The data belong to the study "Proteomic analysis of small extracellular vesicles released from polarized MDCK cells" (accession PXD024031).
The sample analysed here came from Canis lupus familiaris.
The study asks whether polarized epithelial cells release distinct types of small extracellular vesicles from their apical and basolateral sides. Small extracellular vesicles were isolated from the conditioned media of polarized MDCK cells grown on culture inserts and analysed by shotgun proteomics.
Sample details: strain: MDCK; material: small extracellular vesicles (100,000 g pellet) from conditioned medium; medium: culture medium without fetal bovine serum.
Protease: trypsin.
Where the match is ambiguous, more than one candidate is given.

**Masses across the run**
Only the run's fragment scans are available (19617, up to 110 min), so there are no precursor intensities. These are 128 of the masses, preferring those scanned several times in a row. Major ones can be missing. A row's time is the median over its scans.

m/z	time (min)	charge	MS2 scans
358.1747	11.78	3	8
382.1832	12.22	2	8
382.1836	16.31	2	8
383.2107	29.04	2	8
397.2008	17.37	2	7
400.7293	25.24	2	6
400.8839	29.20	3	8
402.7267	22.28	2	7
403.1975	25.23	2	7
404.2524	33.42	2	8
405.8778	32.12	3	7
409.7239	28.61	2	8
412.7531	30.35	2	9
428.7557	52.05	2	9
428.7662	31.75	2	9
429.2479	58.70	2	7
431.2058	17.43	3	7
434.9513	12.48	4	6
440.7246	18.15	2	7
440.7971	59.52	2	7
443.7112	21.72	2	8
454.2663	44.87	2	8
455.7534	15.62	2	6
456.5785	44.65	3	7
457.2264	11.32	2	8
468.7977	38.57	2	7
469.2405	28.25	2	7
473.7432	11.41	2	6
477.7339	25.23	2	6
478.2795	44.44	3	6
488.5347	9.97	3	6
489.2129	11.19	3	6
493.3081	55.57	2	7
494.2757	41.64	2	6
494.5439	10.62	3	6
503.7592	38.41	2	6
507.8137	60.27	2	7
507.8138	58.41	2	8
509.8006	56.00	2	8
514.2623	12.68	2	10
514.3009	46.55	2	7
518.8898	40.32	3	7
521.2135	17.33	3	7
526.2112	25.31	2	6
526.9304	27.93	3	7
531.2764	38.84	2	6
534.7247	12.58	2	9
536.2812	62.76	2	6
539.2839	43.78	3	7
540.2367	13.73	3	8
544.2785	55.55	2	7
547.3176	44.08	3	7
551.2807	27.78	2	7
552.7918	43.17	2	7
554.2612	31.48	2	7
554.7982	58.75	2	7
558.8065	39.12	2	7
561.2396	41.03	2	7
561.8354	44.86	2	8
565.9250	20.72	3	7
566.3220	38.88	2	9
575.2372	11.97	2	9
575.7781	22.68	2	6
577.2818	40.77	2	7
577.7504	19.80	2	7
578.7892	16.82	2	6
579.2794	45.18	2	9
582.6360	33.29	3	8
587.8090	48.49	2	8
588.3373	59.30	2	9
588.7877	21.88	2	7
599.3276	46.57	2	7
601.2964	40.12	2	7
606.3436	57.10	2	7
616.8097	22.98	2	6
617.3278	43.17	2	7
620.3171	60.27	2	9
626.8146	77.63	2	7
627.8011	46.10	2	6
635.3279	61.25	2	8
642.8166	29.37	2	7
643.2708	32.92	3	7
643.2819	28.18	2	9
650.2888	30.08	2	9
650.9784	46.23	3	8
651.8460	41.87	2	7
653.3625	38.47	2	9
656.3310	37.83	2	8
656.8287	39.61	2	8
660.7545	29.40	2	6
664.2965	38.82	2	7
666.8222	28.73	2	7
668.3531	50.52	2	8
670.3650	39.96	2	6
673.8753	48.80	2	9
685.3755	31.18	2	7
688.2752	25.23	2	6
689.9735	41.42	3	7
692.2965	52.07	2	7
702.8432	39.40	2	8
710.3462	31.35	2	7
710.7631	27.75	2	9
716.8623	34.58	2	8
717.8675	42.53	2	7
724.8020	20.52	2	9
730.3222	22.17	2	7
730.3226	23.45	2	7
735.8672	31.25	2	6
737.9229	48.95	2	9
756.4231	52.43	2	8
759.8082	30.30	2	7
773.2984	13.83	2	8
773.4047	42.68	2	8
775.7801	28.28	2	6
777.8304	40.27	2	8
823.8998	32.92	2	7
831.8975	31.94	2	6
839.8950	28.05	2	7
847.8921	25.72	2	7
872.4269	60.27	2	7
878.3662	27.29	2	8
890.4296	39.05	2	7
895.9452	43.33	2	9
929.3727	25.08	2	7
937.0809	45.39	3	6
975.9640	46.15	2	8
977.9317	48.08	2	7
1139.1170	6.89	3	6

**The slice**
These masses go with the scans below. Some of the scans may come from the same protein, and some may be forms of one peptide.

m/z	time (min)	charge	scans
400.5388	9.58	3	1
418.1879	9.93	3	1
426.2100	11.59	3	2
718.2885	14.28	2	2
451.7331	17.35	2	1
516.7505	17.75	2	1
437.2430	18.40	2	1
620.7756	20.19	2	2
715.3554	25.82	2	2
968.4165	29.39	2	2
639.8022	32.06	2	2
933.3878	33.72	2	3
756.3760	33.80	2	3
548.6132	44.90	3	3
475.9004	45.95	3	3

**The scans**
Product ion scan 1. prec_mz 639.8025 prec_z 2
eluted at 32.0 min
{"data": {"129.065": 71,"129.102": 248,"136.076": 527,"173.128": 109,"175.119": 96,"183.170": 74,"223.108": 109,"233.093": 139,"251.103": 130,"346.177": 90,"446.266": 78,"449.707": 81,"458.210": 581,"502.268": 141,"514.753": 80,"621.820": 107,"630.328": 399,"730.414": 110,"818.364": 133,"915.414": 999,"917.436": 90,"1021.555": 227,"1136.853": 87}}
Identified fragments: 136.08 is imm Y, 175.12 is y1, 223.11 is a2, 233.09 is b2-H2O, 251.10 is b2, 346.18 is b3-H2O, 458.21 is y8++, 502.27 is y4, 514.75 is y9++, 818.36 is y7, 915.41 is y8
Sequence: YSLPDNSPETR
Certainty: very high, 99%
Protein: Tensin 1 (TNS1, A0A8P0P322)

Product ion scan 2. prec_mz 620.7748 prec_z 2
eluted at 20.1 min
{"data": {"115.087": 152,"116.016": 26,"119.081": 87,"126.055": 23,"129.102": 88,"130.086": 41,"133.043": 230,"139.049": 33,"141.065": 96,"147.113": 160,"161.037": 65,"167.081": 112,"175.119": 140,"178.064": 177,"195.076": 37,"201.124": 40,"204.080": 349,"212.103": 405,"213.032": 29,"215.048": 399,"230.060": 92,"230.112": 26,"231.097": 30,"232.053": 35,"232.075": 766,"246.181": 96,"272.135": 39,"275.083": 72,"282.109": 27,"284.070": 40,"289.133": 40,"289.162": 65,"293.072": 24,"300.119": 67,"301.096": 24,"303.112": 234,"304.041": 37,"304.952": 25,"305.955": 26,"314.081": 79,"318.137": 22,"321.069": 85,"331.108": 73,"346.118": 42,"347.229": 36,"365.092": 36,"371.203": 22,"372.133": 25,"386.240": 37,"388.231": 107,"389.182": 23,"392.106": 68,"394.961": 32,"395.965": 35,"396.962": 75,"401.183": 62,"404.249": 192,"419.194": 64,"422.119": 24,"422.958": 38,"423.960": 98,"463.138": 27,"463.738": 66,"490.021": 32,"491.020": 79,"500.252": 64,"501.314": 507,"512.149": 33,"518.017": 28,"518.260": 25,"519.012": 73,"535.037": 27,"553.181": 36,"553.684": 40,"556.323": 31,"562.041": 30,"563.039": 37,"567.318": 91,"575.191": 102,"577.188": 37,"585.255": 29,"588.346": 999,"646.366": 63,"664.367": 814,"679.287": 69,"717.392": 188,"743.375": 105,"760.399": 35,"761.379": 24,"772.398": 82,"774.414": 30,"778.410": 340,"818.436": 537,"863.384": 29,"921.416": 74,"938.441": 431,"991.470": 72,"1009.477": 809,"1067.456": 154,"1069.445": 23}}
Identified fragments: 129.10 is y1-H2O, 130.09 is y1-NH3, 133.04 is imm C(cam), 147.11 is y1, 204.08 is a2, 232.08 is b2, 246.18 is y2, 303.11 is b3, 346.12 is internal AC[Carbamidomethyl]N, 347.23 is y3, 372.13 is internal C[Carbamidomethyl]NP, 386.24 is y4-H2O, 392.11 is internal C[Carbamidomethyl]AC[Carbamidomethyl], 404.25 is y4, 419.19 is internal PYGT, 463.14 is b4, 518.26 is internal PYGTV, 567.32 is y5, 577.19 is b5, 585.26 is y10++, 664.37 is y6, 760.40 is y7-H2O, 761.38 is y7-NH3, 778.41 is y7, 921.42 is y8-NH3, 938.44 is y8, 991.47 is y9-H2O, 1009.48 is y9
Sequence: AC[Carbamidomethyl]AC[Carbamidomethyl]NPYGTVK
Certainty: very high, 99%
Protein: Laminin subunit gamma-1 (LAMC1, A0A8C0M627)

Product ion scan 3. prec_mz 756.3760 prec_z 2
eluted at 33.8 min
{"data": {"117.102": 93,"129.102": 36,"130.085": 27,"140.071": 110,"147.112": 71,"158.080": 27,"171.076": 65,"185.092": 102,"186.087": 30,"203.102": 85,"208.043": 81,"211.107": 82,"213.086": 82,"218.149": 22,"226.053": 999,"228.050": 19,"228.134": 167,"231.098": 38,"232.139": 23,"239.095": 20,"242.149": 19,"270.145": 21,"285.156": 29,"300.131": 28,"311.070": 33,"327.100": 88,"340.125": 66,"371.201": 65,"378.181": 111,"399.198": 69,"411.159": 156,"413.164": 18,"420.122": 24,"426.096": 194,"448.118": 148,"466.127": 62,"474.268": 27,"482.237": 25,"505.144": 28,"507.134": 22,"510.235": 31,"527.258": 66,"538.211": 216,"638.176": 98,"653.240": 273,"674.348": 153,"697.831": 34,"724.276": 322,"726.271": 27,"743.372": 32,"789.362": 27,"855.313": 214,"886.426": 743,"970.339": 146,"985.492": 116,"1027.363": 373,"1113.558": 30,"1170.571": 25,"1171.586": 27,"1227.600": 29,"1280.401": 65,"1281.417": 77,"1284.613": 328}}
Identified fragments: 186.09 is internal GGA, 211.11 is b2-NH3, 228.13 is b2, 232.14 is y2, 285.16 is b3, 300.13 is internal QGGG, 371.20 is a5, 399.20 is b5, 413.16 is internal PDAE, 474.27 is y4, 510.24 is b7-NH3, 527.26 is b7, 674.35 is y6, 697.83 is y15-H2O++, 789.36 is y7, 886.43 is y8, 985.49 is y9, 1113.56 is y11, 1170.57 is y12, 1227.60 is y13, 1284.61 is y14
Sequence: VQGGGGAVPDAELEGR
Certainty: very high, 99%
Protein: Laminin subunit gamma-2 (Q867A2)

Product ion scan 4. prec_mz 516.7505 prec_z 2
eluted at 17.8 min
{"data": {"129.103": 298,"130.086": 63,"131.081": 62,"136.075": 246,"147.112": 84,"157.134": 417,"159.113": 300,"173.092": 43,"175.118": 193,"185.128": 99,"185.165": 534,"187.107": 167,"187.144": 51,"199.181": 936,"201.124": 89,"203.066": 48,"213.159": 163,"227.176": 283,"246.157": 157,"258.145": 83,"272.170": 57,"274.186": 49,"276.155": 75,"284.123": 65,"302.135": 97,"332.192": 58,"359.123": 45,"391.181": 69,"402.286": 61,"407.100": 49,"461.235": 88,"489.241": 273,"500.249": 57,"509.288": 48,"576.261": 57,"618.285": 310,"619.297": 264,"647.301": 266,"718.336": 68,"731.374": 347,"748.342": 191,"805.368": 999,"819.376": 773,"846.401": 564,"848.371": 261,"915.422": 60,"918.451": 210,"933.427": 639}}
Identified fragments: 159.11 is a2, 175.12 is y1, 187.11 is b2, 246.16 is y2, 284.12 is b3-H2O, 302.14 is b3, 489.24 is y4, 618.29 is y5, 731.37 is y6, 846.40 is y7, 915.42 is y8-H2O, 933.43 is y8
Sequence: VSDLENEAR
Certainty: very high, 99%
Protein: Laminin subunit gamma-1 (LAMC1, A0A8C0M627)
Further peaks fit a co-eluting peptide: LLSAADENAK, charge 2, m/z 516.27; its peaks: 147.11 is y1, 227.18 is b2, 332.19 is y3, 461.24 is y4, 576.26 is y5, 647.30 is y6, 718.34 is y7, 805.37 is y8, 918.45 is y9

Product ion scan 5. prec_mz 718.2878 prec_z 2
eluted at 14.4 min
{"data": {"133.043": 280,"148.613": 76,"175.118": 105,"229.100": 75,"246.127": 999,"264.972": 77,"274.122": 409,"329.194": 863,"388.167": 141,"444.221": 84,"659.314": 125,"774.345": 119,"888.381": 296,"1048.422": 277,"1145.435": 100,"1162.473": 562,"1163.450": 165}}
Identified fragments: 133.04 is a1, 175.12 is y1, 246.13 is a2, 274.12 is b2, 329.19 is y3, 388.17 is b3, 444.22 is y4, 659.31 is y6, 774.35 is y7, 888.38 is y8, 1048.42 is y9, 1145.44 is y10-NH3, 1162.47 is y10
Sequence: C[Carbamidomethyl]LNC[Carbamidomethyl]NDNTDGPR
Certainty: very high, 99%
Protein: Laminin subunit gamma-2 (Q867A2)

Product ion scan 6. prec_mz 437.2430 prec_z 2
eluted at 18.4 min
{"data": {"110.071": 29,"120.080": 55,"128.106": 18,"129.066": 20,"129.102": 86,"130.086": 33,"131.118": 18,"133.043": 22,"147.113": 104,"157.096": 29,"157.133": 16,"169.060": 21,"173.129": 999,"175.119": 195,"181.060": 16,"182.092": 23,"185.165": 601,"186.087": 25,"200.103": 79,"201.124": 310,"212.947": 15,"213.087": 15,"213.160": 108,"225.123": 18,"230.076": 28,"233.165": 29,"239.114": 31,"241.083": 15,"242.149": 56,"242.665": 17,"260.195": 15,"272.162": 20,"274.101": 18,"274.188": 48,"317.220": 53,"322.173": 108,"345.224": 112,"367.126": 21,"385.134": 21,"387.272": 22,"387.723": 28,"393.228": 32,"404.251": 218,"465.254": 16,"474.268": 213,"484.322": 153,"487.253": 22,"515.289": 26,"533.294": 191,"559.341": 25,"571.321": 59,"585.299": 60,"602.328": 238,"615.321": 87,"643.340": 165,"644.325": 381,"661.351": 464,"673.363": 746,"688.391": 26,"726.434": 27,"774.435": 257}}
Identified fragments: 173.13 is a2, 175.12 is y1, 200.10 is internal AQ, 201.12 is b2, 272.16 is b3, 274.19 is y2, 345.22 is y3, 474.27 is y4, 585.30 is y5-NH3, 602.33 is y5, 673.36 is y6
Sequence: SLAQEAVR
Certainty: very high, 99%
Protein: Laminin subunit gamma-2 (Q867A2)

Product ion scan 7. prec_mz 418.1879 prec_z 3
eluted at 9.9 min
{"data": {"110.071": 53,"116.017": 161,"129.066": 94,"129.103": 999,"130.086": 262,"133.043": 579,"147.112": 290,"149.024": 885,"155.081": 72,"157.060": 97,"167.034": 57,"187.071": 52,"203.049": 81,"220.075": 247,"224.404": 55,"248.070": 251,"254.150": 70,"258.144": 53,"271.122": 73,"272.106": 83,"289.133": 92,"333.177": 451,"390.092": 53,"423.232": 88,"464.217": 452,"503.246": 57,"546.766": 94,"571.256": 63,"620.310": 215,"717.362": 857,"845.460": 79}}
Identified fragments: 129.10 is y1-H2O, 130.09 is y1-NH3, 133.04 is a1, 147.11 is y1, 155.08 is internal PG, 187.07 is internal GE, 220.08 is a2, 248.07 is b2, 254.15 is internal PGV, 258.14 is y2-H2O, 289.13 is internal C[Carbamidomethyl]K, 333.18 is y3, 390.09 is b3-H2O, 423.23 is y8++, 464.22 is y4, 503.25 is y9++, 546.77 is y10++, 571.26 is internal PGVMGE, 620.31 is y6, 717.36 is y7, 845.46 is y8
Sequence: C[Carbamidomethyl]SC[Carbamidomethyl]KPGVMGEK
Certainty: very high, 99%
Protein: Laminin subunit gamma-1 (LAMC1, A0A8C0M627)

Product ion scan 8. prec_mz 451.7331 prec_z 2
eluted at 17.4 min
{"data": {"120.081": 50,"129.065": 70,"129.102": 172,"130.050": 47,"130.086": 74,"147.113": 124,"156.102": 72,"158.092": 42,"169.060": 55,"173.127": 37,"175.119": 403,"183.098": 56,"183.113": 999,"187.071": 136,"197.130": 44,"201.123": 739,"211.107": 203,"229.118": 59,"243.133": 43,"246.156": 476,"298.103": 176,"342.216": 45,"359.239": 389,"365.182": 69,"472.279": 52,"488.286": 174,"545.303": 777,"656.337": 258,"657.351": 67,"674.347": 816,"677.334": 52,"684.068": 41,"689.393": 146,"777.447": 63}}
Identified fragments: 158.09 is y1-NH3, 169.06 is internal EG-H2O, 175.12 is y1, 187.07 is internal EG, 201.12 is a2, 211.11 is b2-H2O, 229.12 is b2, 243.13 is internal EL, 246.16 is y2, 342.22 is y3-NH3, 359.24 is y3, 488.29 is y4, 545.30 is y5, 656.34 is y6-H2O, 674.35 is y6
Sequence: EVEGELAR
Certainty: very high, 99%
Protein: Laminin subunit gamma-2 (Q867A2)

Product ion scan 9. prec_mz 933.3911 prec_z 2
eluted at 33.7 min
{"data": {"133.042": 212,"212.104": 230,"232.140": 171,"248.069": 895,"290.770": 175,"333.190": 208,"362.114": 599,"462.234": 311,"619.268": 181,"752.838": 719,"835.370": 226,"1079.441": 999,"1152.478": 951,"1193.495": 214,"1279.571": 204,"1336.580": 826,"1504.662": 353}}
Identified fragments: 133.04 is imm C(cam), 212.10 is internal NP, 232.14 is y2, 248.07 is b2, 333.19 is y3, 362.11 is b3, 462.23 is y4, 752.84 is y14++, 835.37 is y7, 1079.44 is y9, 1279.57 is y11, 1336.58 is y12, 1504.66 is y14
Sequence: SC[Carbamidomethyl]NPAGSIDEC[Carbamidomethyl]NVETGR
Certainty: very high, 99%
Protein: Laminin subunit gamma-1 (LAMC1, A0A8C0M627)

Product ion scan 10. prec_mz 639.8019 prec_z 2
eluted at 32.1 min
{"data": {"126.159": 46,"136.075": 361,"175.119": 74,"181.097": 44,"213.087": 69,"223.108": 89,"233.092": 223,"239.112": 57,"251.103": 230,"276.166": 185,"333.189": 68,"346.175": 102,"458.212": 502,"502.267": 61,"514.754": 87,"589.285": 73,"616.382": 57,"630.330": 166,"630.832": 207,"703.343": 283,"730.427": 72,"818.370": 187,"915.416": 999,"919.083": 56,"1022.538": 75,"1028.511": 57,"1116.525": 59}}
The same precursor as scan 1 and at about the same time. The peaks in common include that scan's b2, y1, y4, y7, y8, y8++ and y9++.
Identified fragments: 136.08 is imm Y, 175.12 is y1, 213.09 is internal PD, 223.11 is a2, 233.09 is b2-H2O, 251.10 is b2, 276.17 is y2, 346.18 is b3-H2O, 458.21 is y8++, 502.27 is y4, 514.75 is y9++, 703.34 is y6, 818.37 is y7, 915.42 is y8, 1028.51 is y9
Sequence: YSLPDNSPETR
Certainty: very high, 99%
Protein: Tensin 1 (TNS1, A0A8P0P322)

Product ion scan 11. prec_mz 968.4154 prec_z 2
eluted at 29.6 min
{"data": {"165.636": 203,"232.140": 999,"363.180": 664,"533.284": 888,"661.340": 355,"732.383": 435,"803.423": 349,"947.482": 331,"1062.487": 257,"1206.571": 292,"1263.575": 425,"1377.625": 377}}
Identified fragments: 232.14 is y2, 363.18 is y3, 533.28 is y5, 661.34 is y6, 732.38 is y7, 803.42 is y8, 947.48 is y10, 1062.49 is y11, 1206.57 is y13, 1263.58 is y14, 1377.63 is y16
Sequence: EGGGSGGGGGGGSDGSAAQGLMGR
Certainty: high, 90%
Protein: Laminin subunit gamma-2 (Q867A2)

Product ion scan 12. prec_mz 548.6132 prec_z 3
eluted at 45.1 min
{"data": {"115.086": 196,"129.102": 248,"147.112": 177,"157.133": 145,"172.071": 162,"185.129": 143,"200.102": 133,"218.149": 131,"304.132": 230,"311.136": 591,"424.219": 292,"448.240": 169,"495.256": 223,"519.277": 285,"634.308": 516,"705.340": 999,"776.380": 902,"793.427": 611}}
Identified fragments: 129.10 is y1-H2O, 147.11 is y1, 157.13 is internal LA-CO, 172.07 is internal GN, 185.13 is internal LA, 200.10 is internal AQ, 218.15 is y2, 311.14 is b3-H2O, 424.22 is y9++, 448.24 is y4, 495.26 is b5-H2O, 519.28 is y5, 634.31 is y6, 705.34 is y7, 776.38 is y8
Sequence: EAQLALGNAAADATEAK
Certainty: very high, 99%
Protein: Laminin subunit gamma-1 (LAMC1, A0A8C0M627)

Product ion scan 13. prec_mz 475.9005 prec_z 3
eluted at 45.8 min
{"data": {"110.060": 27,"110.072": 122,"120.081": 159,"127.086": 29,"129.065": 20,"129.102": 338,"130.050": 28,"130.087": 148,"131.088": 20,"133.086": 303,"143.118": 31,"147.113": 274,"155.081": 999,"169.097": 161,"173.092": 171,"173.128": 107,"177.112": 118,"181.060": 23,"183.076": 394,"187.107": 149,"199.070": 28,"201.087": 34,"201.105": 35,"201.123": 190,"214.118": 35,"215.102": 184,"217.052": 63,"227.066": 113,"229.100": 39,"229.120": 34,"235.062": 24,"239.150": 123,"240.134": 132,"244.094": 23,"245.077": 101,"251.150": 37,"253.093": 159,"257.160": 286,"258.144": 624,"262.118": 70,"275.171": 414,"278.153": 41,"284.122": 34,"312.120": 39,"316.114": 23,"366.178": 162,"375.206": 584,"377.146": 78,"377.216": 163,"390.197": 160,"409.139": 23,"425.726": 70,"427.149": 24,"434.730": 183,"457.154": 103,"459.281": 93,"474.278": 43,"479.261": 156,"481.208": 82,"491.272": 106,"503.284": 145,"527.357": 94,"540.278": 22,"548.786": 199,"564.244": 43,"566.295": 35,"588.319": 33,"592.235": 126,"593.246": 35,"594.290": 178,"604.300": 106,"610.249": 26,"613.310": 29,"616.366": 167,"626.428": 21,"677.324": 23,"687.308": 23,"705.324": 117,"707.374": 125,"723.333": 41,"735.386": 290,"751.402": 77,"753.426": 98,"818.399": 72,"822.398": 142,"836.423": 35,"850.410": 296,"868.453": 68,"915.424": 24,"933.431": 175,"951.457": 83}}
Identified fragments: 110.07 is imm H, 129.10 is y1-H2O, 130.09 is y1-NH3, 131.09 is y1-NH3 isotope, 147.11 is y1, 173.09 is a2, 183.08 is b2-H2O, 201.09 is b2, 257.16 is y2-H2O, 258.14 is y2-NH3, 275.17 is y2, 312.12 is b3-H2O, 316.11 is internal AED, 366.18 is internal LDH, 377.22 is y6++, 390.20 is y3, 425.73 is y7-H2O++, 427.15 is b4-H2O, 434.73 is y7++, 479.26 is internal LDHL, 481.21 is internal DLDH, 491.27 is y8++, 503.28 is y4, 540.28 is y9-NH3++, 548.79 is y9++, 604.30 is y10-H2O++, 613.31 is y10++, 616.37 is y5, 753.43 is y6, 868.45 is y7
Sequence: EAEDLDHLIDQK
Certainty: very high, 99%
Protein: Laminin subunit gamma-1 (LAMC1, A0A8C0M627)
Further peaks fit a co-eluting peptide: VDFNVPMK, charge 2, m/z 475.24; its peaks: 215.10 is b2, 278.15 is y2, 375.21 is y3, 474.28 is y4, 588.32 is y5, 735.39 is y6, 850.41 is y7

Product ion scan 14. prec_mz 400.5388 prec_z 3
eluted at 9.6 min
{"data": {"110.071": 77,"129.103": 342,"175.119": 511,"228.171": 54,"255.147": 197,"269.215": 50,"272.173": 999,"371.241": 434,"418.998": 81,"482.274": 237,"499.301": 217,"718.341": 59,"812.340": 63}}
Identified fragments: 175.12 is y1, 228.17 is b2, 255.15 is y2-NH3, 272.17 is y2, 371.24 is y3, 482.27 is y4-NH3, 499.30 is y4, 812.34 is b7-NH3
Sequence: VKDENDQVPR
Certainty: very high, 98%
Protein: Cadherin-16 (CDH16, A0A8C0RH91)

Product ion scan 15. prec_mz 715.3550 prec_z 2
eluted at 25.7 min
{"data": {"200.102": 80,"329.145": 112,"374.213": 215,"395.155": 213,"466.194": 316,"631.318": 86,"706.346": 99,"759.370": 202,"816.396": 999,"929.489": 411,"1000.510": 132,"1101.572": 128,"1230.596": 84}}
Identified fragments: 200.10 is b2, 329.15 is b3, 374.21 is y3, 631.32 is y6, 706.35 is precursor-H2O++, 759.37 is y8, 816.40 is y9, 929.49 is y10, 1000.51 is y11, 1101.57 is y12, 1230.60 is y13
Sequence: QAETALGGAAADAQR
Certainty: very high, 99%
Protein: Laminin subunit gamma-2 (Q867A2)

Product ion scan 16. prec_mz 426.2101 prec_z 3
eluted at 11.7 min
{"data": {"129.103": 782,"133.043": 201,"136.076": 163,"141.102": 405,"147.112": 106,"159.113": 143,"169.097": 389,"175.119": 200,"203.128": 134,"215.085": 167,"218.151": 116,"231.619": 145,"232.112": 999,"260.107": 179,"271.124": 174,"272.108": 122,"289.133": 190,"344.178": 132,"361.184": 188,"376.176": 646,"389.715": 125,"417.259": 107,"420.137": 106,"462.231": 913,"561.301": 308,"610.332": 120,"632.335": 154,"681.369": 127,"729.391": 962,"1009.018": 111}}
Identified fragments: 133.04 is a1, 141.10 is internal PA-CO, 169.10 is internal PA, 175.12 is y1, 231.62 is y4++, 232.11 is a2, 260.11 is b2, 289.13 is internal C[Carbamidomethyl]K, 361.18 is y3, 420.14 is b3, 462.23 is y4, 561.30 is y5, 632.34 is y6, 729.39 is y7
Sequence: C[Carbamidomethyl]VC[Carbamidomethyl]KPAVTGER
Certainty: very high, 99%
Protein: Laminin subunit gamma-2 (Q867A2)

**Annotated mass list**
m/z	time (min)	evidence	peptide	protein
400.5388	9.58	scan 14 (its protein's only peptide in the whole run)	VKDENDQVPR	CDH16 (rests on one peptide)
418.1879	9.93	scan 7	C[Carbamidomethyl]SC[Carbamidomethyl]KPGVMGEK	LAMC1
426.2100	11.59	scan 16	C[Carbamidomethyl]VC[Carbamidomethyl]KPAVTGER	Laminin subunit gamma-2 (Q867A2)
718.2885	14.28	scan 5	C[Carbamidomethyl]LNC[Carbamidomethyl]NDNTDGPR	Laminin subunit gamma-2 (Q867A2)
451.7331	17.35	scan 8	EVEGELAR	Laminin subunit gamma-2 (Q867A2)
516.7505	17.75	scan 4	VSDLENEAR	LAMC1
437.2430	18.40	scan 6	SLAQEAVR	Laminin subunit gamma-2 (Q867A2)
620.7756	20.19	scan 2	AC[Carbamidomethyl]AC[Carbamidomethyl]NPYGTVK	LAMC1
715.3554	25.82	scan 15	QAETALGGAAADAQR	Laminin subunit gamma-2 (Q867A2)
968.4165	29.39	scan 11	EGGGSGGGGGGGSDGSAAQGLMGR	Laminin subunit gamma-2 (Q867A2)
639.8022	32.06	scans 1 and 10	YSLPDNSPETR	TNS1
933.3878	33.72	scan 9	SC[Carbamidomethyl]NPAGSIDEC[Carbamidomethyl]NVETGR	LAMC1
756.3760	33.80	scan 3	VQGGGGAVPDAELEGR	Laminin subunit gamma-2 (Q867A2)
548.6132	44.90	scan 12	EAQLALGNAAADATEAK	LAMC1
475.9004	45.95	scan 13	EAEDLDHLIDQK	LAMC1

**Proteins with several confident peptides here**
- Scans 2, 4, 7, 9, 12 and 13: 6 peptides of Laminin subunit gamma-1 (LAMC1, A0A8C0M627). These scans cover residues 415-425, 445-461, 882-892, 1291-1302, 1406-1422 and 1557-1565 of its 1608 residues.
- Scans 3, 5, 6, 8, 11, 15 and 16: 7 peptides of Laminin subunit gamma-2 (Q867A2). These scans cover residues 53-64, 155-165, 638-653, 757-764, 800-823, 995-1009 and 1058-1065 of its 1196 residues.